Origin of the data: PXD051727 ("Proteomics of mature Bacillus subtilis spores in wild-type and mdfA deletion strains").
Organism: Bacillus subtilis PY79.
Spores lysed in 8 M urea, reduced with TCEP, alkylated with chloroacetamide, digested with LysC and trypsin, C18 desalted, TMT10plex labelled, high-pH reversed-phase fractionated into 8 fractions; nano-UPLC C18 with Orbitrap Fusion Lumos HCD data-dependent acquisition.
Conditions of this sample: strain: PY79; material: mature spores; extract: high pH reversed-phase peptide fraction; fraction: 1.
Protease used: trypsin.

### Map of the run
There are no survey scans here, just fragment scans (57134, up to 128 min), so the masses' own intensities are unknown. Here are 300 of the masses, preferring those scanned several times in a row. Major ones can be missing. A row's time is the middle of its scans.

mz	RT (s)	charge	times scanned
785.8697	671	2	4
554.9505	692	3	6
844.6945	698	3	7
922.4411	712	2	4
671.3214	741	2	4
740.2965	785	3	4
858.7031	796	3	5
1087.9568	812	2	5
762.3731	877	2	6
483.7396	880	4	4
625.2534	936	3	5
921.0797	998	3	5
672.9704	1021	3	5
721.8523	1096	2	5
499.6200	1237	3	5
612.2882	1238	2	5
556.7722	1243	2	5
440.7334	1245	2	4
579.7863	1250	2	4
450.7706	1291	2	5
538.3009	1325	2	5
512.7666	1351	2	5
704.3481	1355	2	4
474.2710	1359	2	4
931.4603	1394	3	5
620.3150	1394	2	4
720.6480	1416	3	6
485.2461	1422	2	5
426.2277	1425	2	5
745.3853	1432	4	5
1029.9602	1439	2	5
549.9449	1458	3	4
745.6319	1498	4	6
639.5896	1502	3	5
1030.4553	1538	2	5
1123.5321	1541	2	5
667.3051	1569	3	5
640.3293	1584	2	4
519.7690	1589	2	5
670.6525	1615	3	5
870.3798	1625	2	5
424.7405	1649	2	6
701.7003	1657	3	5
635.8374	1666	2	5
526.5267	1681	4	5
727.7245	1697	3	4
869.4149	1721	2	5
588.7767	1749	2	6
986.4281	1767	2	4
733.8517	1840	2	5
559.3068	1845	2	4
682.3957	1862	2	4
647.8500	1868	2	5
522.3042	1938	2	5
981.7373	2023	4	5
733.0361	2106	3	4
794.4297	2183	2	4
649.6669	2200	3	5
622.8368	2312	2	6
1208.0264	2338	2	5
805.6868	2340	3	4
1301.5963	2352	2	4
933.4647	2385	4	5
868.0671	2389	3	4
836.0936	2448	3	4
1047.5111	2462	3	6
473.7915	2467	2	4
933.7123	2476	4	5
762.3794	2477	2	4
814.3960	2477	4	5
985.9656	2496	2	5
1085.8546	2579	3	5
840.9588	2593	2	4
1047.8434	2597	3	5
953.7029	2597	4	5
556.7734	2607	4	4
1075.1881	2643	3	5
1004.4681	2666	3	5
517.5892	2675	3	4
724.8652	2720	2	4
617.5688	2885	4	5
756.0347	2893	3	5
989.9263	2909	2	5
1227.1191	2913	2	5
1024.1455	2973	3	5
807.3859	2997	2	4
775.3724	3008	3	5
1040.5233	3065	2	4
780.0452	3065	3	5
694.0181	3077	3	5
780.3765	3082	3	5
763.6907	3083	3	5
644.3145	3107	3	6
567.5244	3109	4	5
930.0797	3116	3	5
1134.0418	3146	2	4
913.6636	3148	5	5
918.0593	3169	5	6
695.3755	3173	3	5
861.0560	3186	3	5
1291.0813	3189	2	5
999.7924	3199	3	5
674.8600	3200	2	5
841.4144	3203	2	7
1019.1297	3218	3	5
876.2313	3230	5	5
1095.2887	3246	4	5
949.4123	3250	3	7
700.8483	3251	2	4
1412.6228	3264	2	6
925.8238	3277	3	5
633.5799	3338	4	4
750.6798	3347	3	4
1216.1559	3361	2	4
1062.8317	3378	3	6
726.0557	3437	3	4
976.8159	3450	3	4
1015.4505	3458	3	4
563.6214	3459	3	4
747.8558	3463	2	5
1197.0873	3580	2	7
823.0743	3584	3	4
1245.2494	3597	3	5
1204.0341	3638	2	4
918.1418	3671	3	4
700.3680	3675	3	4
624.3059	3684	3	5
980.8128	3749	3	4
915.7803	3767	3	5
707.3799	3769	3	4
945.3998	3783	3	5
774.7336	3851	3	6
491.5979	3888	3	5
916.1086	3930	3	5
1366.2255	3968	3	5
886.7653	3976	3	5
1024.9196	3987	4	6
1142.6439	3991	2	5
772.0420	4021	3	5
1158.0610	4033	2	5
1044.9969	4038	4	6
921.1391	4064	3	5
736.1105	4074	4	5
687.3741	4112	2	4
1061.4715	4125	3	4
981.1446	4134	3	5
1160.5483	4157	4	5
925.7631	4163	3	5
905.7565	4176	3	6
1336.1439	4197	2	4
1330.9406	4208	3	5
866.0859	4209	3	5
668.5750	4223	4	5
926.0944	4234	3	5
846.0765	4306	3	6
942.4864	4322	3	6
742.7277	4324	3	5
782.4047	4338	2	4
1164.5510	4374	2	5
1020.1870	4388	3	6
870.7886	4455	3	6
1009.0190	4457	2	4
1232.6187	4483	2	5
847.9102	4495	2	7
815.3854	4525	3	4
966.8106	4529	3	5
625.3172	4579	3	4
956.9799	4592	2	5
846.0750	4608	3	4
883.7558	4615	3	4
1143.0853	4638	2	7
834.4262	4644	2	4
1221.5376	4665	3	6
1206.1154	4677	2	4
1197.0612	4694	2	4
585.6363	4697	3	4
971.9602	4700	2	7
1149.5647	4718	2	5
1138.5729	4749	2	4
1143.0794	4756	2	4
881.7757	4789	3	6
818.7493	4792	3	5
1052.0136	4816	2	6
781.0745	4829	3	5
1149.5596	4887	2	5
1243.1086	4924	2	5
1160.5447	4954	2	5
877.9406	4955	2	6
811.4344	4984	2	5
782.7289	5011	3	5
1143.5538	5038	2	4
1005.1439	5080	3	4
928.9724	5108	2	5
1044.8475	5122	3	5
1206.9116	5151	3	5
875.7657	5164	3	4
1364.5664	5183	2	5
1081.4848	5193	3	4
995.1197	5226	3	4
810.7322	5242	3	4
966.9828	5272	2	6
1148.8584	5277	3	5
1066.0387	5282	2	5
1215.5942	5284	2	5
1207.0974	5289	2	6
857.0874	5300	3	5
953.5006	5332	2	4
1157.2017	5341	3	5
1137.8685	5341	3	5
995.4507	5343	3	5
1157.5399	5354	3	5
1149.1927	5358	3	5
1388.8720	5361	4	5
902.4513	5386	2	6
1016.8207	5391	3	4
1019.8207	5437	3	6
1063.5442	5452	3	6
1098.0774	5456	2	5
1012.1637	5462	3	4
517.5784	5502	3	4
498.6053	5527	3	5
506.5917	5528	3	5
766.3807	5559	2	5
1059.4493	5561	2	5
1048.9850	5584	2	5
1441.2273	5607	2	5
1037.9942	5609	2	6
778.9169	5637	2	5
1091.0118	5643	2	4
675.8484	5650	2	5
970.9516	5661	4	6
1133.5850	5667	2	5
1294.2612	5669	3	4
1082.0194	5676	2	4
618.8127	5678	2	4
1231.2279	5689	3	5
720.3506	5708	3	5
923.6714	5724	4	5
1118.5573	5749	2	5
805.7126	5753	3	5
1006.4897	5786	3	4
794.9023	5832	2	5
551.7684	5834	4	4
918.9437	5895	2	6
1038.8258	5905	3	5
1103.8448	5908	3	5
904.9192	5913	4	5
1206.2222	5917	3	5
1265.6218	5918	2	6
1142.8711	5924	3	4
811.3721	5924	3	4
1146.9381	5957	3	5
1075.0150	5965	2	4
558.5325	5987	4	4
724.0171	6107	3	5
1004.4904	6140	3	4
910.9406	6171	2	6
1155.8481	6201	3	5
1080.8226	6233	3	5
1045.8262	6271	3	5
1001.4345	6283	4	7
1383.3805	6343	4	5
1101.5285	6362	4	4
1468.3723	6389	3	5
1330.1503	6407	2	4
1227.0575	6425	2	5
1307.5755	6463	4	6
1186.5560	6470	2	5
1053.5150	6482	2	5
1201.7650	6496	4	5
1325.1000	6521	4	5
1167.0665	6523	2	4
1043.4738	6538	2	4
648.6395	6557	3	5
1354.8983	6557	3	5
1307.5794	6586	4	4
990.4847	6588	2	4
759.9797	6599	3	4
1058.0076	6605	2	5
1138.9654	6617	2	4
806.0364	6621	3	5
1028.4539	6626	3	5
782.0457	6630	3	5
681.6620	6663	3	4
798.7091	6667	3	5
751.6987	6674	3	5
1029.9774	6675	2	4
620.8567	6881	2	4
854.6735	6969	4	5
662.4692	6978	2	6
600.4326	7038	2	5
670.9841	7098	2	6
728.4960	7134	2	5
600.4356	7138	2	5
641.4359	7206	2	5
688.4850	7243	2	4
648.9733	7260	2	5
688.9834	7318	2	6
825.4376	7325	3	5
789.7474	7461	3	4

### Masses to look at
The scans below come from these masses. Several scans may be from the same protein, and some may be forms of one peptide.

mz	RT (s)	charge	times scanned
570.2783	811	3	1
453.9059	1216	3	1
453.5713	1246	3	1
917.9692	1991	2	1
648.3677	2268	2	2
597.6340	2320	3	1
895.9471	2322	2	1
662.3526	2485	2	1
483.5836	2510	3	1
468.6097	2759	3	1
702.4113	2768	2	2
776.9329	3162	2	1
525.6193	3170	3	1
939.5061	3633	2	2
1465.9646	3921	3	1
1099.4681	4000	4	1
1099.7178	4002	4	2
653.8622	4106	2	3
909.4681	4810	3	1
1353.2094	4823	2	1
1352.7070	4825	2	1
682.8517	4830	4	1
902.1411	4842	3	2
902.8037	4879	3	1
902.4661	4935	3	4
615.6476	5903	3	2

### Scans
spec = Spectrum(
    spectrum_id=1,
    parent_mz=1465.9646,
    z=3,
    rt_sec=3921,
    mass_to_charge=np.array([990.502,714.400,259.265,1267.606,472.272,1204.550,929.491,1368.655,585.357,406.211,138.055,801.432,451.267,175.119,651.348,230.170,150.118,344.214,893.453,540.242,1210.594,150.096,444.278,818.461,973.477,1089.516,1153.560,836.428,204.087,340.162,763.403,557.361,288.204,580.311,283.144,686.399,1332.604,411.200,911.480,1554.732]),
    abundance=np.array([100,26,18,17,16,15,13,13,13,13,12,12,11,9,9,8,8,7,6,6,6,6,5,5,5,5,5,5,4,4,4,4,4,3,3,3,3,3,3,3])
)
Ion assignments: 175.119 is y1; 288.204 is y2; 451.267 is y3; 580.311 is y4; 651.348 is y5; 836.428 is y7; 893.453 is y8; 990.502 is y9; 1153.560 is y10; 1210.594 is y11; 1267.606 is y12; 1368.655 is y13; 344.214 is b1; 472.272 is b2; 585.357 is b3; 714.400 is b4; 801.432 is b5; 929.491 is b6; 1089.516 is b7; 1204.550 is b8; 1332.604 is b9; 973.477 is y9-NH3; 911.480 is b6-H2O; 444.278 is a2; 557.361 is a3; 340.162 is internal PGGQ; 411.200 is internal PGGQA; 540.242 is internal PGGQAE; 230.170 is cleaved tag
Sequence: [TMT6plex]-NQLESQC[Carbamidomethyl]DQSNDN[Deamidated]GEM[Oxidation]GAYFGYSGQTGGYPGGQAEYLR via the M+1 peak
Confidence in the match: 0.40
Other candidates: [TMT6plex]-NQLESQC[Carbamidomethyl]DQSNDNGEM[Oxidation]GAYFGYSGQTGGYPGGQAEYLR via the M+2 peak 0.35; [TMT6plex]-NQLESQC[Carbamidomethyl]DQSNDNGEM[Oxidation]GAYFGYSGQ[Deamidated]TGGYPGGQAEYLR via the M+1 peak 0.10; [TMT6plex]-NQLESQC[Carbamidomethyl]DQSN[Deamidated]DNGEM[Oxidation]GAYFGYSGQTGGYPGGQAEYLR via the M+1 peak 0.05
The extra dalton could be deamidation or an isotope peak.
From: Uncharacterized zinc-type alcohol dehydrogenase-like protein AdhB (adhB, O06012)

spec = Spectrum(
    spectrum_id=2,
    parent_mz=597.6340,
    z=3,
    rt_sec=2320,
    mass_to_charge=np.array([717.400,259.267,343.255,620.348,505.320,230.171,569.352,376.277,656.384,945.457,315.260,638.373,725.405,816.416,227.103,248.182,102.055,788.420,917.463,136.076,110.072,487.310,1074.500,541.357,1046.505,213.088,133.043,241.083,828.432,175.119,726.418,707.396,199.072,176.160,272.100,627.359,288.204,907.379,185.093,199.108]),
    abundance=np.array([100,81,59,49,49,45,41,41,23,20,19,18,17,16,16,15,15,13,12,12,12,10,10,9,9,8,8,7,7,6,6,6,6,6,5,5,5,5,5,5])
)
Ion assignments: 376.277 is y1; 505.320 is y2; 620.348 is y3; 717.400 is y4; 343.255 is b1; 569.352 is b3; 656.384 is b4; 816.416 is b5; 945.457 is b6; 1074.500 is b7; 487.310 is y2-H2O; 828.432 is y5-H2O; 638.373 is b4-H2O; 315.260 is a1; 541.357 is a3; 788.420 is a5; 917.463 is a6; 1046.505 is a7; 185.093 is internal PD-CO; 199.108 is internal PE-CO; 213.088 is internal PD; 227.103 is internal PE; 102.055 is imm E; 133.043 is imm C(cam); 230.171 is cleaved tag
Sequence: [TMT6plex]-IPESC[Carbamidomethyl]EEPDEK[TMT6plex]
Confidence in the match: 0.99
Other candidates: none
From: Uncharacterized zinc-type alcohol dehydrogenase-like protein AdhB (adhB, O06012)

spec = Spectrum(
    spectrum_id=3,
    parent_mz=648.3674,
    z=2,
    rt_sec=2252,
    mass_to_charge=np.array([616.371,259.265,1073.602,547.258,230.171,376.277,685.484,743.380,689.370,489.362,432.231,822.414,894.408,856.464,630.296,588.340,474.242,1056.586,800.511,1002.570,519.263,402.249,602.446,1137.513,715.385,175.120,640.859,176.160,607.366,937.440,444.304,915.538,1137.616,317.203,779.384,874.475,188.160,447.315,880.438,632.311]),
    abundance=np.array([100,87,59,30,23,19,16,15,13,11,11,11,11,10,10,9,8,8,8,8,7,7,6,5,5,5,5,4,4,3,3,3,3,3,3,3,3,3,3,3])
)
Ion assignments: 376.277 is y1; 489.362 is y2; 602.446 is y3; 317.203 is b1; 432.231 is b2; 547.258 is b3; 685.484 is y4-CH4SO; 800.511 is y5-CH4SO; 915.538 is y6-CH4SO; 630.296 is b4-CH4SO; 743.380 is b5-CH4SO; 856.464 is b6-CH4SO; 519.263 is a3; 616.371 is precursor-CH4SO++; 230.171 is cleaved tag
Sequence: [TMT6plex]-SDDM[Oxidation]IIK[TMT6plex]
Confidence in the match: 0.99
Other candidates: none
From: Uncharacterized zinc-type alcohol dehydrogenase-like protein AdhB (adhB, O06012)

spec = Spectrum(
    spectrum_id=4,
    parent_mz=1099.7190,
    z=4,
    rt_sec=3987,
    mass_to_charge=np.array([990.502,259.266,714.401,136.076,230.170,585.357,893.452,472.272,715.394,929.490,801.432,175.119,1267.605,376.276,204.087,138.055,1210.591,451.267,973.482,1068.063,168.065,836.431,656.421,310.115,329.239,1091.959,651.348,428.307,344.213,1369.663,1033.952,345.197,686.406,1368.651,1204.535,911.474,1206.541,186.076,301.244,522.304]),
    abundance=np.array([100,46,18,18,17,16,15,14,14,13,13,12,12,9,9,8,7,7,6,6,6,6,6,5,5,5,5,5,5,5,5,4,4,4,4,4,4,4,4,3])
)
Ion assignments: 175.119 is y1; 451.267 is y3; 651.348 is y5; 836.431 is y7; 893.452 is y8; 990.502 is y9; 1210.591 is y11; 1267.605 is y12; 1368.651 is y13; 344.213 is b1; 472.272 is b2; 585.357 is b3; 714.401 is b4; 801.432 is b5; 929.490 is b6; 973.482 is y9-NH3; 911.474 is b6-H2O; 686.406 is a4; 136.076 is imm Y; 230.170 is cleaved tag; 1369.663 is y13 isotope
Sequence: [TMT6plex]-NQLESQC[Carbamidomethyl]DQSNDN[Deamidated]GEM[Oxidation]GAYFGYSGQTGGYPGGQAEYLR via the M+1 peak
Confidence in the match: 0.35
Other candidates: [TMT6plex]-NQLESQC[Carbamidomethyl]DQSN[Deamidated]DN[Deamidated]GEM[Oxidation]GAYFGYSGQTGGYPGGQAEYLR 0.25; [TMT6plex]-NQLESQC[Carbamidomethyl]DQSN[Deamidated]DNGEM[Oxidation]GAYFGYSGQTGGYPGGQAEYLR via the M+1 peak 0.05; [TMT6plex]-NQLESQC[Carbamidomethyl]DQSNDN[Deamidated]GEM[Oxidation]GAYFGYSGQ[Deamidated]TGGYPGGQAEYLR 0.05
From: Uncharacterized zinc-type alcohol dehydrogenase-like protein AdhB (adhB, O06012), if the peptide is right

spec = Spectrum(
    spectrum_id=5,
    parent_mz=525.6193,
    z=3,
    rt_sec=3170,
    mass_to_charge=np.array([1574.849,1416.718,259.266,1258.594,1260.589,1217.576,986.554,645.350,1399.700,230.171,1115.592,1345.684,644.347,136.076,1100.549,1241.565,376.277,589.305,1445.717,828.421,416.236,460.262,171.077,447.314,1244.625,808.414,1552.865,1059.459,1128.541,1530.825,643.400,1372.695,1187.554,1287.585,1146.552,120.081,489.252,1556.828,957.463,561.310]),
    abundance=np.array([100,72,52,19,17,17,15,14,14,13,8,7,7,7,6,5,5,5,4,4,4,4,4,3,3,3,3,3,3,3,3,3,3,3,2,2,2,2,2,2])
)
Ion assignments: 376.277 is y1; 447.314 is y2; 986.554 is y6; 1115.592 is y7; 460.262 is b2; 589.305 is b3; 1128.541 is b7; 561.310 is a3; 1100.549 is a7; 1574.849 is precursor; 120.081 is imm F; 230.171 is cleaved tag
Sequence: [TMT6plex]-TEEFLQEAK[TMT6plex] + a sodium ion in place of a proton (+21.982 Da) (site open)
Confidence in the match: 0.40
Other candidates: none
From: 6-phosphogluconate dehydrogenase, NADP(+)-dependent, decarboxylating (gndA, P80859), if the peptide is right

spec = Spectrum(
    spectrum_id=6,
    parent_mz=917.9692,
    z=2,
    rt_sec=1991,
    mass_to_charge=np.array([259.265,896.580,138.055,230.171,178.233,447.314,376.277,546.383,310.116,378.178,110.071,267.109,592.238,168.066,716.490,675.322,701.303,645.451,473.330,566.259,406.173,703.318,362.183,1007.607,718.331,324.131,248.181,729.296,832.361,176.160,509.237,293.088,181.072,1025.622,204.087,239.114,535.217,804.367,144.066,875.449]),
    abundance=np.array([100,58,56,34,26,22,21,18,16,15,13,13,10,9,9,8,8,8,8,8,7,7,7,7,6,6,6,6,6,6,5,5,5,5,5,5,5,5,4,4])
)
Ion assignments: no assignments
Sequence: no peptide assigned

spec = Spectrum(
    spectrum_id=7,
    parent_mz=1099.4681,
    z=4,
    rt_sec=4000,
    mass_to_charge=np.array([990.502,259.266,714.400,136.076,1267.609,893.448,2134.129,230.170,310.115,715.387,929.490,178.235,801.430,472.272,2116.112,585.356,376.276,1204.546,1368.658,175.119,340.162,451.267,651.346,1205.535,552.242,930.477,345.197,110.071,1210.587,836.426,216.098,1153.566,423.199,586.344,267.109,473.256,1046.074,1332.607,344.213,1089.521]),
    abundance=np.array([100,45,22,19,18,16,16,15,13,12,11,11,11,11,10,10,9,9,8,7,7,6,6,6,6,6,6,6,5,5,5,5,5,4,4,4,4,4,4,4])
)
Ion assignments: 175.119 is y1; 451.267 is y3; 651.346 is y5; 836.426 is y7; 893.448 is y8; 990.502 is y9; 1153.566 is y10; 1210.587 is y11; 1267.609 is y12; 1368.658 is y13; 344.213 is b1; 472.272 is b2; 585.356 is b3; 714.400 is b4; 801.430 is b5; 929.490 is b6; 1089.521 is b7; 1204.546 is b8; 1332.607 is b9; 216.098 is internal SQ; 340.162 is internal PGGQ; 136.076 is imm Y; 230.170 is cleaved tag
Sequence: [TMT6plex]-NQLESQC[Carbamidomethyl]DQSNDN[Deamidated]GEM[Oxidation]GAYFGYSGQTGGYPGGQAEYLR
Confidence in the match: 0.70
Other candidates: [TMT6plex]-NQLESQC[Carbamidomethyl]DQSN[Deamidated]DNGEM[Oxidation]GAYFGYSGQTGGYPGGQAEYLR 0.15
From: Uncharacterized zinc-type alcohol dehydrogenase-like protein AdhB (adhB, O06012), if the peptide is right

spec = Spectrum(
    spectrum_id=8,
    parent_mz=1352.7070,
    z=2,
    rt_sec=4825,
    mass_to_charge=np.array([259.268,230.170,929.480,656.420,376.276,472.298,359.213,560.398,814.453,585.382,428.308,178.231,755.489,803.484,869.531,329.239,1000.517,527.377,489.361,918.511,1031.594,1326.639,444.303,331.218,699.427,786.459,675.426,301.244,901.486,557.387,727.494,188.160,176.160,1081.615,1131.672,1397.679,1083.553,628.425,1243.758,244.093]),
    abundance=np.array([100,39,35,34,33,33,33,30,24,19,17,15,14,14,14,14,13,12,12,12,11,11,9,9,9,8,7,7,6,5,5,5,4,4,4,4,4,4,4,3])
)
Ion assignments: 376.276 is y1; 489.361 is y2; 560.398 is y3; 675.426 is y4; 803.484 is y5; 918.511 is y6; 1031.594 is y7; 1243.758 is y9; 359.213 is b1; 472.298 is b2; 585.382 is b3; 699.427 is b4; 814.453 is b5; 929.480 is b6; 1000.517 is b7; 786.459 is y5-NH3; 901.486 is y6-NH3; 1083.553 is b8-CH4SO; 1326.639 is b10-CH4SO; 1397.679 is b11-CH4SO; 331.218 is a1; 444.303 is a2; 557.387 is a3; 244.093 is internal NE; 230.170 is cleaved tag
Sequence: [TMT6plex]-ELLNDDAM[Oxidation]NEALVIDQDAIK[TMT6plex]
Confidence in the match: 0.99
Other candidates: none
From: Spore germination protein GerD (gerD, P16450)

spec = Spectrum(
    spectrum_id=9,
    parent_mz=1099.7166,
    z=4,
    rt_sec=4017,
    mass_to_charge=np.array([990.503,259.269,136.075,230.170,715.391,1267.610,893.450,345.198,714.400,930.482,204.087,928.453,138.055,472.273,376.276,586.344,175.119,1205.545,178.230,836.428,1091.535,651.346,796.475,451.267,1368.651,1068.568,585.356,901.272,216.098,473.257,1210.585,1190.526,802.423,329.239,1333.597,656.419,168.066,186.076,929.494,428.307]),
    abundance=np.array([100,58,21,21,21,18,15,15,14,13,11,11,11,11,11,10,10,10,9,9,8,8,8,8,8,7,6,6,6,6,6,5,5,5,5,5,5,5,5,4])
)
Ion assignments: 175.119 is y1; 451.267 is y3; 651.346 is y5; 836.428 is y7; 893.450 is y8; 990.503 is y9; 1210.585 is y11; 1267.610 is y12; 1368.651 is y13; 345.198 is b1; 473.257 is b2; 586.344 is b3; 715.391 is b4; 802.423 is b5; 930.482 is b6; 1205.545 is b8; 1333.597 is b9; 216.098 is internal SQ; 136.075 is imm Y; 230.170 is cleaved tag
Sequence: [TMT6plex]-N[Deamidated]QLESQC[Carbamidomethyl]DQSNDN[Deamidated]GEM[Oxidation]GAYFGYSGQTGGYPGGQAEYLR
Confidence in the match: 0.70
Other candidates: [TMT6plex]-N[Deamidated]QLESQC[Carbamidomethyl]DQSN[Deamidated]DNGEM[Oxidation]GAYFGYSGQTGGYPGGQAEYLR 0.15
These differ only in where the modification sits.
From: Uncharacterized zinc-type alcohol dehydrogenase-like protein AdhB (adhB, O06012), if the peptide is right

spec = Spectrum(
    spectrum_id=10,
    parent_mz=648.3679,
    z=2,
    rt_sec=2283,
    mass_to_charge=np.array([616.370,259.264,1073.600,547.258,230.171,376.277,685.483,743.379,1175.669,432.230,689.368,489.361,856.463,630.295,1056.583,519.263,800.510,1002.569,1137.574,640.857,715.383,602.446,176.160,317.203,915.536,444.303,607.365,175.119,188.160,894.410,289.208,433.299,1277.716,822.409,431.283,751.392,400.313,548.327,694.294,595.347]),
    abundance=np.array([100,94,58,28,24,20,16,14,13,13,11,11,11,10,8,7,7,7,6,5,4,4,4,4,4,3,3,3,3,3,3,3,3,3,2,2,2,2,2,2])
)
The same precursor as scan 3. Recurring here: that scan's b1, b2, b3, y1, y2 and y3.
Ion assignments: 376.277 is y1; 489.361 is y2; 602.446 is y3; 317.203 is b1; 432.230 is b2; 547.258 is b3; 694.294 is b4; 685.483 is y4-CH4SO; 800.510 is y5-CH4SO; 915.536 is y6-CH4SO; 630.295 is b4-CH4SO; 743.379 is b5-CH4SO; 856.463 is b6-CH4SO; 289.208 is a1; 519.263 is a3; 616.370 is precursor-CH4SO++; 230.171 is cleaved tag
Sequence: [TMT6plex]-SDDM[Oxidation]IIK[TMT6plex]
Confidence in the match: 0.99
Other candidates: none
From: Uncharacterized zinc-type alcohol dehydrogenase-like protein AdhB (adhB, O06012)

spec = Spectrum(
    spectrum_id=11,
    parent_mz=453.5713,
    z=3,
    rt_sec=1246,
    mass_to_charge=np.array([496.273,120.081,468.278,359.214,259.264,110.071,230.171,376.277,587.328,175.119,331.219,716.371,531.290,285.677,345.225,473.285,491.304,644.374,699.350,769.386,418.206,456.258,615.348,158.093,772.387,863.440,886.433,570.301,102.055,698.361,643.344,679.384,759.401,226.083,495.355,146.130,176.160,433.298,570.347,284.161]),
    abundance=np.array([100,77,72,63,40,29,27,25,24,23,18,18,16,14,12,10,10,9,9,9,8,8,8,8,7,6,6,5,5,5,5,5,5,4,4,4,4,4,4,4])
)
Ion assignments: 175.119 is y1; 345.225 is y3; 473.285 is y4; 587.328 is y5; 716.371 is y6; 863.440 is y7; 359.214 is b1; 496.273 is b2; 643.344 is b3; 772.387 is b4; 886.433 is b5; 158.093 is y1-NH3; 456.258 is y4-NH3; 570.301 is y5-NH3; 698.361 is y6-H2O; 699.350 is y6-NH3; 331.219 is a1; 468.278 is a2; 615.348 is a3; 102.055 is imm E; 110.071 is imm H; 120.081 is imm F; 230.171 is cleaved tag
Sequence: [TMT6plex]-EHFENQGIR
Confidence in the match: 0.99
Other candidates: none
From: Ribosome biogenesis GTPase A (rbgA, O31743)

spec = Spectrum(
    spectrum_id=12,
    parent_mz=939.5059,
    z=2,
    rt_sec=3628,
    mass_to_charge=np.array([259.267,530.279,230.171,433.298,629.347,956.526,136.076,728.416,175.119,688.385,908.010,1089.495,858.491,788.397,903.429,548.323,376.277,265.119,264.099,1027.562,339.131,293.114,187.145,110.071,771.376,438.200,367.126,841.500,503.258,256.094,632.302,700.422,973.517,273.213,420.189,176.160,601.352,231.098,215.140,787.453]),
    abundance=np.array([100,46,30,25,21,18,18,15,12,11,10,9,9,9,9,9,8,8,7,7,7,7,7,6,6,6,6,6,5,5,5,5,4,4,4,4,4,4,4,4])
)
Ion assignments: 376.277 is y1; 433.298 is y2; 548.323 is y3; 530.279 is b4; 629.347 is b5; 728.416 is b6; 841.500 is b7; 956.526 is b8; 1027.562 is b9; 688.385 is y5-CH4SO; 787.453 is y6-CH4SO; 858.491 is y7-CH4SO; 973.517 is y8-CH4SO; 601.352 is a5; 700.422 is a6; 230.171 is cleaved tag
Sequence: [TMT6plex]-GGADVVIDAVGM[Oxidation]DGK[TMT6plex]
Confidence in the match: 0.99
Other candidates: none
From: Uncharacterized zinc-type alcohol dehydrogenase-like protein AdhB (adhB, O06012)

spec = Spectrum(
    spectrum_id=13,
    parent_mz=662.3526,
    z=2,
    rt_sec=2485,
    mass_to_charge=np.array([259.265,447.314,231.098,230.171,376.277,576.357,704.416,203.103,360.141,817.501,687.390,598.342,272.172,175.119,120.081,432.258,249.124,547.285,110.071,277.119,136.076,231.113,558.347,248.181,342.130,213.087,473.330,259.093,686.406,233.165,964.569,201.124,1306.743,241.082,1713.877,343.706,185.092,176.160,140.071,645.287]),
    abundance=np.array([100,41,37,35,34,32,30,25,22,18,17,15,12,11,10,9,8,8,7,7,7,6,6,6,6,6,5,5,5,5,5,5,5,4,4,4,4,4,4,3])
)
Ion assignments: 376.277 is y1; 447.314 is y2; 576.357 is y3; 704.416 is y4; 817.501 is y5; 964.569 is y6; 231.098 is b2; 360.141 is b3; 558.347 is y3-H2O; 686.406 is y4-H2O; 687.390 is y4-NH3; 343.706 is y4-H2O++; 213.087 is b2-H2O; 342.130 is b3-H2O; 203.103 is a2; 241.082 is internal EE-H2O; 249.124 is internal EF-CO; 259.093 is internal EE; 277.119 is internal EF; 120.081 is imm F; 230.171 is cleaved tag
Sequence: TEEFLQEAK[TMT6plex]
Confidence in the match: 0.99
Other candidates: none
From: 6-phosphogluconate dehydrogenase, NADP(+)-dependent, decarboxylating (gndA, P80859)

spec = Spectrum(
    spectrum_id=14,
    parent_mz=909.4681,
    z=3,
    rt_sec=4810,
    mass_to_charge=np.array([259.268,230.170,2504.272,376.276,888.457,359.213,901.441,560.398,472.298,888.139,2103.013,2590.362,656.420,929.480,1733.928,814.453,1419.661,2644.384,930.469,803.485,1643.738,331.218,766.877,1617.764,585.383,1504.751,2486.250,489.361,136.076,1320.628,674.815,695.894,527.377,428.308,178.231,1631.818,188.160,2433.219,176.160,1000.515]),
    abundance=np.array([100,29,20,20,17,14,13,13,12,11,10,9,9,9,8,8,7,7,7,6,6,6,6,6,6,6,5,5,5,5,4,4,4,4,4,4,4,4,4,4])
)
Against scan 8, the neutral mass is about 21.98 Da heavier. Shared peaks include scan 8's b3, b5, b6, b7, y1, y2, y3 and y5.
Ion assignments: 376.276 is y1; 489.361 is y2; 560.398 is y3; 803.485 is y5; 359.213 is b1; 472.298 is b2; 585.383 is b3; 814.453 is b5; 929.480 is b6; 1000.515 is b7; 1733.928 is y14-CH4SO; 2103.013 is b17-CH4SO; 331.218 is a1; 888.139 is precursor-CH4SO+++; 230.170 is cleaved tag
Sequence: [TMT6plex]-ELLNDDAM[Oxidation]NEALVIDQDAIK[TMT6plex] with a sodium ion in place of a proton (+21.982 Da); the site is not settled
Confidence in the match: 0.90
Other candidates: none
From: Spore germination protein GerD (gerD, P16450)

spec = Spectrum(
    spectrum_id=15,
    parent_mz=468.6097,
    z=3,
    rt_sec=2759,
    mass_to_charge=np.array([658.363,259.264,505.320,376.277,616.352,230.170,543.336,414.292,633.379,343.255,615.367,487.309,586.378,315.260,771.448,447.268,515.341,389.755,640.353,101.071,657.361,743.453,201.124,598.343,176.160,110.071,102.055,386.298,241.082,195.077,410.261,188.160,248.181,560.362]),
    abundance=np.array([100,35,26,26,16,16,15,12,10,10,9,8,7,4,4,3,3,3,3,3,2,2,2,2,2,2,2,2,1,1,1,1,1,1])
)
Ion assignments: 376.277 is y1; 505.320 is y2; 633.379 is y3; 343.255 is b1; 414.292 is b2; 543.336 is b3; 658.363 is b4; 771.448 is b5; 487.309 is y2-H2O; 615.367 is y3-H2O; 616.352 is y3-NH3; 640.353 is b4-H2O; 315.260 is a1; 386.298 is a2; 515.341 is a3; 743.453 is a5; 101.071 is imm Q; 102.055 is imm E; 230.170 is cleaved tag
Sequence: [TMT6plex]-LAEDIQEK[TMT6plex]
Confidence in the match: 0.99
Other candidates: none
From: UPF0478 protein YtxG (ytxG, P40779)

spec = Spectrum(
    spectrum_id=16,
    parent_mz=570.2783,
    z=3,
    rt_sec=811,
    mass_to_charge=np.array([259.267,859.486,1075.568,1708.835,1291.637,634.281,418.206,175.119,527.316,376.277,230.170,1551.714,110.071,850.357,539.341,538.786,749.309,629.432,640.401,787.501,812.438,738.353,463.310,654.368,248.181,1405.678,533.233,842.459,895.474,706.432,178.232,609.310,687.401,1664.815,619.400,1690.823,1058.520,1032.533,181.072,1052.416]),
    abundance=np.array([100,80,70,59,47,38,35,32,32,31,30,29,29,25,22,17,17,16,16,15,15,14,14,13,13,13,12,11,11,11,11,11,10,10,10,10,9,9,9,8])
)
Ion assignments: 175.119 is y1; 418.206 is y3; 533.233 is y4; 634.281 is y5; 749.309 is y6; 850.357 is y7; 1052.416 is y9; 859.486 is b6; 1075.568 is b8; 1291.637 is b10; 1405.678 is b11; 527.316 is b3-NH3; 640.401 is b4-NH3; 842.459 is b6-NH3; 1708.835 is precursor; 230.170 is cleaved tag
Sequence: [TMT6plex]-RTGLSDTDTDNER
Confidence in the match: 0.99
Other candidates: none
From: Sensor histidine kinase ResE (resE, P35164)

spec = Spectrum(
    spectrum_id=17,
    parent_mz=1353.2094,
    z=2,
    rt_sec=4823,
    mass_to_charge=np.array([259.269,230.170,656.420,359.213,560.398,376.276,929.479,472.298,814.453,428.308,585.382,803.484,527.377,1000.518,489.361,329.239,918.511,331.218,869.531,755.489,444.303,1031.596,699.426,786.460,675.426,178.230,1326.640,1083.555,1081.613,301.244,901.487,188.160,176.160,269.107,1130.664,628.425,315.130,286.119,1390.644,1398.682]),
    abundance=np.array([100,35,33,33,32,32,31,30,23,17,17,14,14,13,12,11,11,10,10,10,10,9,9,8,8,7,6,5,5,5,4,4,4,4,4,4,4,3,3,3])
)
Ion assignments: 376.276 is y1; 489.361 is y2; 560.398 is y3; 675.426 is y4; 803.484 is y5; 918.511 is y6; 1031.596 is y7; 1130.664 is y8; 359.213 is b1; 472.298 is b2; 585.382 is b3; 699.426 is b4; 814.453 is b5; 929.479 is b6; 1000.518 is b7; 1390.644 is b10; 786.460 is y5-NH3; 901.487 is y6-NH3; 1083.555 is b8-CH4SO; 1326.640 is b10-CH4SO; 331.218 is a1; 444.303 is a2; 315.130 is internal NEA; 230.170 is cleaved tag
Sequence: [TMT6plex]-ELLNDDAM[Oxidation]NEALVIDQDAIK[TMT6plex] via the M+1 peak
Confidence in the match: 0.99
Other candidates: none
From: Spore germination protein GerD (gerD, P16450)

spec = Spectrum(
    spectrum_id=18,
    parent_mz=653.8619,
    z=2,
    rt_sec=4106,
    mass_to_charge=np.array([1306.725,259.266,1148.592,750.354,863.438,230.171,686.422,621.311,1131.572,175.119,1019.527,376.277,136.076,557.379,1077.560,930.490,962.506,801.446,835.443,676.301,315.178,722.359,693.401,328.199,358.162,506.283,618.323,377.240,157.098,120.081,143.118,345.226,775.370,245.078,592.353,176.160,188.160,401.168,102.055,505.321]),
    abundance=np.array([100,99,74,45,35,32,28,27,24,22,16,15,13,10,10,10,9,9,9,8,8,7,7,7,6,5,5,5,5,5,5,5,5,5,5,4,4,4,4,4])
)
Ion assignments: 175.119 is y1; 345.226 is y3; 557.379 is y5; 686.422 is y6; 801.446 is y7; 930.490 is y8; 377.240 is b1; 506.283 is b2; 621.311 is b3; 750.354 is b4; 863.438 is b5; 962.506 is b6; 1019.527 is b7; 328.199 is y3-NH3; 722.359 is a4; 835.443 is a5; 1306.725 is precursor; 358.162 is internal DEL; 102.055 is imm E; 120.081 is imm F; 230.171 is cleaved tag
Sequence: [TMT6plex]-FEDELVGLR
Confidence in the match: 0.99
Other candidates: none
From: Ribosome biogenesis GTPase A (rbgA, O31743)

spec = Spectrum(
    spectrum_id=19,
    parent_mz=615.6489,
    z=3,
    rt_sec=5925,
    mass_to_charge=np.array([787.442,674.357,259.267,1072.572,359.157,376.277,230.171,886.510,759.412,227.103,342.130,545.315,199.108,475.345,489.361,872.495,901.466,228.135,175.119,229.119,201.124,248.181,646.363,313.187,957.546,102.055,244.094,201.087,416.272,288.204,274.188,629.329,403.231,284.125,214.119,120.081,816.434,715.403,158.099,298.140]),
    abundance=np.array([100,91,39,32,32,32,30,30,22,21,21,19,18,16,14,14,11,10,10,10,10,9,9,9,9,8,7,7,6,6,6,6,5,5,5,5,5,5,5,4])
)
Ion assignments: no assignments
Sequence: unassigned

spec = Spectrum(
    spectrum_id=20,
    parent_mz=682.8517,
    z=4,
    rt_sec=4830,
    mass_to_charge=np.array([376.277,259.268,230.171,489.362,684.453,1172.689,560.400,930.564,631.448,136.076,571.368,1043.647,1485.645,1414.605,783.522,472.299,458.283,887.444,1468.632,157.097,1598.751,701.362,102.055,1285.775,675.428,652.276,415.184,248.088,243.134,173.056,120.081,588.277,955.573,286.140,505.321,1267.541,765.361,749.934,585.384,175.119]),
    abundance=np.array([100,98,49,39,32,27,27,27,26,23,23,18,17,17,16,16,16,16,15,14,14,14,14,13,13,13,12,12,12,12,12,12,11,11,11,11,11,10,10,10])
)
Ion assignments: 376.277 is y1; 489.362 is y2; 560.400 is y3; 675.428 is y4; 472.299 is b2; 585.384 is b3; 1414.605 is b10; 1485.645 is b11; 102.055 is imm E; 230.171 is cleaved tag
Sequence: [TMT6plex]-ELLNDDAM[Oxidation]NEALVIDQDAIK[TMT6plex], carrying an aluminium ion in place of three protons (+23.958 Da) at an undetermined site
Confidence in the match: 0.40
Other candidates: none
From: Spore germination protein GerD (gerD, P16450), if the peptide is right

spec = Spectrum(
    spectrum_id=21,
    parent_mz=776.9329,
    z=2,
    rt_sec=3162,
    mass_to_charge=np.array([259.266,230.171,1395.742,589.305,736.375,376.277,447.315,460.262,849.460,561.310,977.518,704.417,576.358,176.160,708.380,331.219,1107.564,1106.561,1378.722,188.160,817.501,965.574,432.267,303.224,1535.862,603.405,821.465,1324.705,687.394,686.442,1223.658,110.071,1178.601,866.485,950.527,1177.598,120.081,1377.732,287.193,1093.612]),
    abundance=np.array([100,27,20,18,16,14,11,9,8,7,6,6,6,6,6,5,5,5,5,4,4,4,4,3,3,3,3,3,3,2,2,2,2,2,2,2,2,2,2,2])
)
Compared with scan 13, the neutral mass is about 229.16 Da heavier. Recurring here: scan 13's y1, y2, y3, y4 and y5. Moved by the same mass: scan 13's b2 to 460.262, b3 to 589.305.
Ion assignments: 376.277 is y1; 447.315 is y2; 576.358 is y3; 704.417 is y4; 817.501 is y5; 1093.612 is y7; 331.219 is b1; 460.262 is b2; 589.305 is b3; 736.375 is b4; 849.460 is b5; 977.518 is b6; 1106.561 is b7; 1177.598 is b8; 687.394 is y4-NH3; 303.224 is a1; 432.267 is a2; 561.310 is a3; 708.380 is a4; 821.465 is a5; 120.081 is imm F; 230.171 is cleaved tag; 1107.564 is b7 isotope; 1178.601 is b8 isotope
Sequence: [TMT6plex]-TEEFLQEAK[TMT6plex]
Confidence in the match: 0.99
Other candidates: none
From: 6-phosphogluconate dehydrogenase, NADP(+)-dependent, decarboxylating (gndA, P80859)

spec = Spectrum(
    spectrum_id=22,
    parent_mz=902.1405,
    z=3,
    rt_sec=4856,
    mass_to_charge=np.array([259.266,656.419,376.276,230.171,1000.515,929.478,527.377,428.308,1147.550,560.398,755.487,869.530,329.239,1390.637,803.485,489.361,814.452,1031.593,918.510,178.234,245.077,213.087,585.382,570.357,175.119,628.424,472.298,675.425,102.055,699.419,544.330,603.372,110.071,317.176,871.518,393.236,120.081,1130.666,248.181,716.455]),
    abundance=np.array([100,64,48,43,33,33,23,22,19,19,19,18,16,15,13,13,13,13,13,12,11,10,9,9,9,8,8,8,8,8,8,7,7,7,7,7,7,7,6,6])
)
The same neutral mass as scan 8, at another charge. Recurring here: that scan's b7, y1, y2, y3, y4, y5, y6 and y7.
Ion assignments: 376.276 is y1; 489.361 is y2; 560.398 is y3; 675.425 is y4; 803.485 is y5; 918.510 is y6; 1031.593 is y7; 1130.666 is y8; 472.298 is b2; 585.382 is b3; 699.419 is b4; 814.452 is b5; 929.478 is b6; 1000.515 is b7; 1147.550 is b8; 1390.637 is b10; 393.236 is y5-H2O++; 102.055 is imm E; 230.171 is cleaved tag
Sequence: [TMT6plex]-ELLNDDAM[Oxidation]NEALVIDQDAIK[TMT6plex]
Confidence in the match: 0.99
Other candidates: none
From: Spore germination protein GerD (gerD, P16450)

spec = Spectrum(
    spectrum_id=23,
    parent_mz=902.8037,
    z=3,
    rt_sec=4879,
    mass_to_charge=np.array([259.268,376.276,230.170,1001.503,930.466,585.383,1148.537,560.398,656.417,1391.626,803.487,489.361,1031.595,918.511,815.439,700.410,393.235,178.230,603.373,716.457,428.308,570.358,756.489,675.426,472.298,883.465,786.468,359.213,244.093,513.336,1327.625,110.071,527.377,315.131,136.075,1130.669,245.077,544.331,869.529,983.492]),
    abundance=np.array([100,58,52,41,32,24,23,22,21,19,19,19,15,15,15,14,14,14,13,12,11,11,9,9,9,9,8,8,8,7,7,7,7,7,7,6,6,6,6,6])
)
Ion assignments: 376.276 is y1; 489.361 is y2; 560.398 is y3; 675.426 is y4; 803.487 is y5; 918.511 is y6; 1031.595 is y7; 1130.669 is y8; 359.213 is b1; 472.298 is b2; 585.383 is b3; 700.410 is b4; 815.439 is b5; 930.466 is b6; 1001.503 is b7; 1148.537 is b8; 1391.626 is b10; 983.492 is b7-H2O; 1327.625 is b10-CH4SO; 244.093 is internal NE; 315.131 is internal NEA; 230.170 is cleaved tag
Sequence: [TMT6plex]-ELLN[Deamidated]DDAM[Oxidation]NEALVIDQDAIK[TMT6plex] via the M+1 peak
Confidence in the match: 0.90
Other candidates: none
From: Spore germination protein GerD (gerD, P16450)

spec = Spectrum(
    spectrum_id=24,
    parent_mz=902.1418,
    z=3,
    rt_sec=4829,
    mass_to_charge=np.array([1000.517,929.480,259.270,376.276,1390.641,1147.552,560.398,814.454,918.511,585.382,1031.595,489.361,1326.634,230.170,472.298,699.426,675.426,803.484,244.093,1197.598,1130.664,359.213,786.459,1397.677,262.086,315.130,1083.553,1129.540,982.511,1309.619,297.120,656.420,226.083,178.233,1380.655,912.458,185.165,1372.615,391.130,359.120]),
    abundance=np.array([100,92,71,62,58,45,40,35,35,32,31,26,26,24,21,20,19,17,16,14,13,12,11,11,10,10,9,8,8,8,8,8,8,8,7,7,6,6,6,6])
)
The same precursor as scan 22 and at about the same time. The peaks in common include scan 22's y1, y2, y3, y4, y5, y6, y7 and y8.
Ion assignments: 376.276 is y1; 489.361 is y2; 560.398 is y3; 675.426 is y4; 803.484 is y5; 918.511 is y6; 1031.595 is y7; 1130.664 is y8; 359.213 is b1; 472.298 is b2; 585.382 is b3; 699.426 is b4; 814.454 is b5; 929.480 is b6; 1000.517 is b7; 1147.552 is b8; 1390.641 is b10; 786.459 is y5-NH3; 912.458 is b6-NH3; 982.511 is b7-H2O; 1083.553 is b8-CH4SO; 1129.540 is b8-H2O; 1197.598 is b9-CH4SO; 1326.634 is b10-CH4SO; 1397.677 is b11-CH4SO; 226.083 is internal NE-H2O; 244.093 is internal NE; 262.086 is internal M[Oxidation]N; 297.120 is internal NEA-H2O; 315.130 is internal NEA; 359.120 is internal DQD; 391.130 is internal M[Oxidation]NE; 230.170 is cleaved tag
Sequence: [TMT6plex]-ELLNDDAM[Oxidation]NEALVIDQDAIK[TMT6plex]
Confidence in the match: 0.99
Other candidates: none
From: Spore germination protein GerD (gerD, P16450)

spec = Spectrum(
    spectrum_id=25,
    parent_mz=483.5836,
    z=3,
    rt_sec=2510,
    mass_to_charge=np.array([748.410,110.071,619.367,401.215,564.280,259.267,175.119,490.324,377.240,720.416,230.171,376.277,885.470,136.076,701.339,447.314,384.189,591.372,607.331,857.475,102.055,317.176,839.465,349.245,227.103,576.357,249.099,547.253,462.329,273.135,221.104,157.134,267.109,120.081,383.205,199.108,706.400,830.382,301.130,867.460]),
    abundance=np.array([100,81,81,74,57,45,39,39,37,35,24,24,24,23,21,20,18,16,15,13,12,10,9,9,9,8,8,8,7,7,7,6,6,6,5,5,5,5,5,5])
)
Ion assignments: 175.119 is y1; 401.215 is y3; 564.280 is y4; 701.339 is y5; 830.382 is y6; 377.240 is b1; 490.324 is b2; 619.367 is b3; 748.410 is b4; 885.470 is b5; 383.205 is y3-H2O; 384.189 is y3-NH3; 547.253 is y4-NH3; 867.460 is b5-H2O; 349.245 is a1; 462.329 is a2; 591.372 is a3; 720.416 is a4; 857.475 is a5; 199.108 is internal PE-CO; 227.103 is internal PE; 249.099 is internal EH-H2O; 267.109 is internal EH; 273.135 is internal HY-CO; 301.130 is internal HY; 102.055 is imm E; 110.071 is imm H; 120.081 is imm F; 136.076 is imm Y; 230.171 is cleaved tag
Sequence: [TMT6plex]-FLEEHYPER
Confidence in the match: 0.99
Other candidates: none
From: Ribosome biogenesis GTPase A (rbgA, O31743)

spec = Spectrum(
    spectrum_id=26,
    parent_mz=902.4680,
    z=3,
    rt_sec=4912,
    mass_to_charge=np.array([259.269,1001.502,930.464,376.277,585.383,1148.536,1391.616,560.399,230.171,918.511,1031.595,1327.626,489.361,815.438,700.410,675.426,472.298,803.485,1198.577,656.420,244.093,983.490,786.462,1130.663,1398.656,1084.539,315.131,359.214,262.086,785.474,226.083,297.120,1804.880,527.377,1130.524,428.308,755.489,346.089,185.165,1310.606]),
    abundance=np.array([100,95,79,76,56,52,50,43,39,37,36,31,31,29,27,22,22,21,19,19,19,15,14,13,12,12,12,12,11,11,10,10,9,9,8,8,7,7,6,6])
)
Against scan 24, this peptide measures about 0.98 Da heavier. The peaks in common include that scan's y1, y2, y3, y4, y5, y6, y7 and y8. Shifted by that mass: scan 24's b4 to 700.410, b5 to 815.438, b6 to 930.464, b7 to 1001.502, b8 to 1148.536.
Ion assignments: 376.277 is y1; 489.361 is y2; 560.399 is y3; 675.426 is y4; 803.485 is y5; 918.511 is y6; 1031.595 is y7; 1130.663 is y8; 359.214 is b1; 472.298 is b2; 585.383 is b3; 700.410 is b4; 815.438 is b5; 930.464 is b6; 1001.502 is b7; 1148.536 is b8; 1391.616 is b10; 785.474 is y5-H2O; 786.462 is y5-NH3; 983.490 is b7-H2O; 1084.539 is b8-CH4SO; 1130.524 is b8-H2O; 1198.577 is b9-CH4SO; 1327.626 is b10-CH4SO; 1398.656 is b11-CH4SO; 226.083 is internal NE-H2O; 244.093 is internal NE; 262.086 is internal M[Oxidation]N; 297.120 is internal NEA-H2O; 315.131 is internal NEA; 346.089 is internal N[Deamidated]DD; 230.171 is cleaved tag
Sequence: [TMT6plex]-ELLN[Deamidated]DDAM[Oxidation]NEALVIDQDAIK[TMT6plex]
Confidence in the match: 0.99
Other candidates: none
From: Spore germination protein GerD (gerD, P16450)

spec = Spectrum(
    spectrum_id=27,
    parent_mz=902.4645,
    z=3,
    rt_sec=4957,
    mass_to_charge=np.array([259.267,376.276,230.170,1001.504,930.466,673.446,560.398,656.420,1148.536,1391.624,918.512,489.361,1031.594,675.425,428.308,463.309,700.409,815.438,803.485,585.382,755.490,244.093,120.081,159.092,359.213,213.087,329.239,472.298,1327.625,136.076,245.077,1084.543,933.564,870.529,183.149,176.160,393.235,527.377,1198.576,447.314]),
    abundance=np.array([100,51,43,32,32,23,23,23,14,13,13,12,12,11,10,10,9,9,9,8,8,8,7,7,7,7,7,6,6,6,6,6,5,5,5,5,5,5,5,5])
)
The same precursor as scan 26. Shared peaks include scan 26's b10, y1, y2, y3, y4, y5, y6 and y7.
Ion assignments: 376.276 is y1; 489.361 is y2; 560.398 is y3; 675.425 is y4; 803.485 is y5; 918.512 is y6; 1031.594 is y7; 359.213 is b1; 472.298 is b2; 585.382 is b3; 700.409 is b4; 815.438 is b5; 930.466 is b6; 1001.504 is b7; 1148.536 is b8; 1391.624 is b10; 1084.543 is b8-CH4SO; 1198.576 is b9-CH4SO; 1327.625 is b10-CH4SO; 244.093 is internal NE; 230.170 is cleaved tag
Sequence: [TMT6plex]-ELLN[Deamidated]DDAM[Oxidation]NEALVIDQDAIK[TMT6plex]
Confidence in the match: 0.99
Other candidates: none
From: Spore germination protein GerD (gerD, P16450)

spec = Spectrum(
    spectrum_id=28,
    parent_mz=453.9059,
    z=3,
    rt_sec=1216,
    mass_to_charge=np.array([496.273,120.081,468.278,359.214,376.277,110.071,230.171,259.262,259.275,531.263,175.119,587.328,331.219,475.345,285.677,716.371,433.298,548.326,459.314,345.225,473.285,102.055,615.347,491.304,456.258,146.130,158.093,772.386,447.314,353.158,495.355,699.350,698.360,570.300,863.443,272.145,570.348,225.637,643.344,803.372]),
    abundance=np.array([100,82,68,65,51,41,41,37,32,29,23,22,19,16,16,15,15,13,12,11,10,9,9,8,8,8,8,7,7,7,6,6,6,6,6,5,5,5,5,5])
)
Ion assignments: 175.119 is y1; 345.225 is y3; 473.285 is y4; 587.328 is y5; 716.371 is y6; 863.443 is y7; 359.214 is b1; 496.273 is b2; 643.344 is b3; 772.386 is b4; 158.093 is y1-NH3; 456.258 is y4-NH3; 570.300 is y5-NH3; 698.360 is y6-H2O; 699.350 is y6-NH3; 331.219 is a1; 468.278 is a2; 615.347 is a3; 102.055 is imm E; 110.071 is imm H; 120.081 is imm F; 230.171 is cleaved tag
Sequence: [TMT6plex]-EHFENQGIR via the M+1 peak
Confidence in the match: 0.99
Other candidates: none
From: Ribosome biogenesis GTPase A (rbgA, O31743)

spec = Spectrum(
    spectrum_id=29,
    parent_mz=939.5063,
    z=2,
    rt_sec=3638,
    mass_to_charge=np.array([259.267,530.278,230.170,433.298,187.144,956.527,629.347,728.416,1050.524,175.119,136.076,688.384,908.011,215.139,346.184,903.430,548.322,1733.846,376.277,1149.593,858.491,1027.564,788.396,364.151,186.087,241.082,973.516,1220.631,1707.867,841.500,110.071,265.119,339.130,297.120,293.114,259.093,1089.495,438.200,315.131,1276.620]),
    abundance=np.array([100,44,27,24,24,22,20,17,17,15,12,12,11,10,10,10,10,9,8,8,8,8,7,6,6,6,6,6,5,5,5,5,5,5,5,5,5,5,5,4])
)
The same precursor as scan 12 and at about the same time. Shared peaks include that scan's b5, b6, b7, b8, b9, y1, y2 and y3.
Ion assignments: 376.277 is y1; 433.298 is y2; 548.322 is y3; 530.278 is b4; 629.347 is b5; 728.416 is b6; 841.500 is b7; 956.527 is b8; 1027.564 is b9; 688.384 is y5-CH4SO; 858.491 is y7-CH4SO; 973.516 is y8-CH4SO; 230.170 is cleaved tag
Sequence: [TMT6plex]-GGADVVIDAVGM[Oxidation]DGK[TMT6plex]
Confidence in the match: 0.99
Other candidates: none
From: Uncharacterized zinc-type alcohol dehydrogenase-like protein AdhB (adhB, O06012)

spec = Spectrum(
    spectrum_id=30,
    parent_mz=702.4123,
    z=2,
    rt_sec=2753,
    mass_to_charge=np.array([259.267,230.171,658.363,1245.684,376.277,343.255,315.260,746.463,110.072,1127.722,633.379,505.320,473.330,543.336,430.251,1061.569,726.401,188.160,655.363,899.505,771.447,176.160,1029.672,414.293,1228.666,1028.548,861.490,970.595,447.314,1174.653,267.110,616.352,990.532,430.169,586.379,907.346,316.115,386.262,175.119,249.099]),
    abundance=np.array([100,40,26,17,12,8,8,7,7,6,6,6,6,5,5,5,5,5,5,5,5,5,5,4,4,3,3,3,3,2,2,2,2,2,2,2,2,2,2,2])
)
Same neutral mass as scan 15, in a different charge state and at about the same time. Recurring here: scan 15's b1, b2, b3, b4, b5, y1, y2 and y3.
Ion assignments: 376.277 is y1; 505.320 is y2; 633.379 is y3; 746.463 is y4; 861.490 is y5; 990.532 is y6; 1061.569 is y7; 343.255 is b1; 414.293 is b2; 543.336 is b3; 658.363 is b4; 771.447 is b5; 899.505 is b6; 1028.548 is b7; 616.352 is y3-NH3; 315.260 is a1; 316.115 is internal AED; 230.171 is cleaved tag
Sequence: [TMT6plex]-LAEDIQEK[TMT6plex]
Confidence in the match: 0.99
Other candidates: none
From: UPF0478 protein YtxG (ytxG, P40779)

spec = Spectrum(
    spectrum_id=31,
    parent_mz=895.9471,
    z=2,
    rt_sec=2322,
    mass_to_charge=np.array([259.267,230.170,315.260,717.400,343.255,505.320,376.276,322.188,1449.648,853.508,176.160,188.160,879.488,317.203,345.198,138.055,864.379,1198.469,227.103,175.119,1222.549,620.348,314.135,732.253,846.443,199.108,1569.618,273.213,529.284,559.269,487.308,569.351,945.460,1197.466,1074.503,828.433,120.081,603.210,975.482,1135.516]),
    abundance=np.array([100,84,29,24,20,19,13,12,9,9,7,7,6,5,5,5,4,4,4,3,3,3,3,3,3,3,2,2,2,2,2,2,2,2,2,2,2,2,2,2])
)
Same neutral mass as scan 2, in a different charge state and at about the same time. The peaks in common include scan 2's b1, b3, b6, b7, y1, y2, y3 and y4.
Ion assignments: 376.276 is y1; 505.320 is y2; 620.348 is y3; 717.400 is y4; 846.443 is y5; 975.482 is y6; 1135.516 is y7; 1222.549 is y8; 343.255 is b1; 569.351 is b3; 945.460 is b6; 1074.503 is b7; 487.308 is y2-H2O; 828.433 is y5-H2O; 315.260 is a1; 314.135 is internal PES; 603.210 is internal PESC[Carbamidomethyl]E; 732.253 is internal PESC[Carbamidomethyl]EE; 230.170 is cleaved tag
Sequence: [TMT6plex]-IPESC[Carbamidomethyl]EEPDEK[TMT6plex]
Confidence in the match: 0.99
Other candidates: none
From: Uncharacterized zinc-type alcohol dehydrogenase-like protein AdhB (adhB, O06012)

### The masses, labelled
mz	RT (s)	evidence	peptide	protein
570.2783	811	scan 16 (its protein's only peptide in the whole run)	[TMT6plex]-RTGLSDTDTDNER	resE (rests on one peptide)
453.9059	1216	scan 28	[TMT6plex]-EHFENQGIR via the M+1 peak	rbgA
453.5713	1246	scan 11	[TMT6plex]-EHFENQGIR	rbgA
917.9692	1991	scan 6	not assigned	-
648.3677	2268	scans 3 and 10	[TMT6plex]-SDDM[Oxidation]IIK[TMT6plex]	adhB
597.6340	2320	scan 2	[TMT6plex]-IPESC[Carbamidomethyl]EEPDEK[TMT6plex]	adhB
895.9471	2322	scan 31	[TMT6plex]-IPESC[Carbamidomethyl]EEPDEK[TMT6plex]	adhB
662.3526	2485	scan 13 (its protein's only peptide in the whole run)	TEEFLQEAK[TMT6plex]	gndA (rests on one peptide)
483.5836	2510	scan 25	[TMT6plex]-FLEEHYPER	rbgA
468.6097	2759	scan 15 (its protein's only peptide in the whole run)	[TMT6plex]-LAEDIQEK[TMT6plex]	ytxG (rests on one peptide)
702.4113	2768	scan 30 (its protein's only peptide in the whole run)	[TMT6plex]-LAEDIQEK[TMT6plex]	ytxG (rests on one peptide)
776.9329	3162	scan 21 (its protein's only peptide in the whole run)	[TMT6plex]-TEEFLQEAK[TMT6plex]	gndA (rests on one peptide)
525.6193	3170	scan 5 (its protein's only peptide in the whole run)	[TMT6plex]-TEEFLQEAK[TMT6plex] with a sodium ion in place of a proton (+21.982 Da) (unlocalised) (only a guess)	gndA, if the peptide is right (rests on one peptide)
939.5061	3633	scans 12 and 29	[TMT6plex]-GGADVVIDAVGM[Oxidation]DGK[TMT6plex]	adhB
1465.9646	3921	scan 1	[TMT6plex]-NQLESQC[Carbamidomethyl]DQSNDN[Deamidated]GEM[Oxidation]GAYFGYSGQTGGYPGGQAEYLR via the M+1 peak (uncertain)	adhB
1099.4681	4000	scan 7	[TMT6plex]-NQLESQC[Carbamidomethyl]DQSNDN[Deamidated]GEM[Oxidation]GAYFGYSGQTGGYPGGQAEYLR (uncertain)	adhB, if the peptide is right
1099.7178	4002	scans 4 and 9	[TMT6plex]-N[Deamidated]QLESQC[Carbamidomethyl]DQSNDN[Deamidated]GEM[Oxidation]GAYFGYSGQTGGYPGGQAEYLR (uncertain)	adhB, if the peptide is right
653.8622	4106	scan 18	[TMT6plex]-FEDELVGLR	rbgA
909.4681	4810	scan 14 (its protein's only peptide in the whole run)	[TMT6plex]-ELLNDDAM[Oxidation]NEALVIDQDAIK[TMT6plex] plus a sodium ion in place of a proton (+21.982 Da), site not determined	gerD (rests on one peptide)
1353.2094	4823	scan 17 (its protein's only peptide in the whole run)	[TMT6plex]-ELLNDDAM[Oxidation]NEALVIDQDAIK[TMT6plex] via the M+1 peak	gerD (rests on one peptide)
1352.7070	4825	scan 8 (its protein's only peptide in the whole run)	[TMT6plex]-ELLNDDAM[Oxidation]NEALVIDQDAIK[TMT6plex]	gerD (rests on one peptide)
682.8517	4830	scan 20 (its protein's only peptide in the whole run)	[TMT6plex]-ELLNDDAM[Oxidation]NEALVIDQDAIK[TMT6plex] + an aluminium ion in place of three protons (+23.958 Da) (site open) (only a guess)	gerD, if the peptide is right (rests on one peptide)
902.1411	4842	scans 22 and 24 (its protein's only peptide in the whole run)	[TMT6plex]-ELLNDDAM[Oxidation]NEALVIDQDAIK[TMT6plex]	gerD (rests on one peptide)
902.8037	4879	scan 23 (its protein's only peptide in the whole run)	[TMT6plex]-ELLN[Deamidated]DDAM[Oxidation]NEALVIDQDAIK[TMT6plex] via the M+1 peak	gerD (rests on one peptide)
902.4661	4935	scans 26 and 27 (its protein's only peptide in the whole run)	[TMT6plex]-ELLN[Deamidated]DDAM[Oxidation]NEALVIDQDAIK[TMT6plex]	gerD (rests on one peptide)
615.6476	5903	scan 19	not assigned	-

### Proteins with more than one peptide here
- Scans 1, 2, 3, 10, 12, 29 and 31: 4 peptides of Uncharacterized zinc-type alcohol dehydrogenase-like protein AdhB (adhB, O06012). These scans cover residues 25-31, 98-135, 146-156 and 246-260 of its 378 residues. Scans 4, 7 and 9 may belong here too.
- Scans 11, 18, 25 and 28: 3 peptides of Ribosome biogenesis GTPase A (rbgA, O31743). These scans cover residues 73-81, 180-188 and 212-220 of its 282 residues.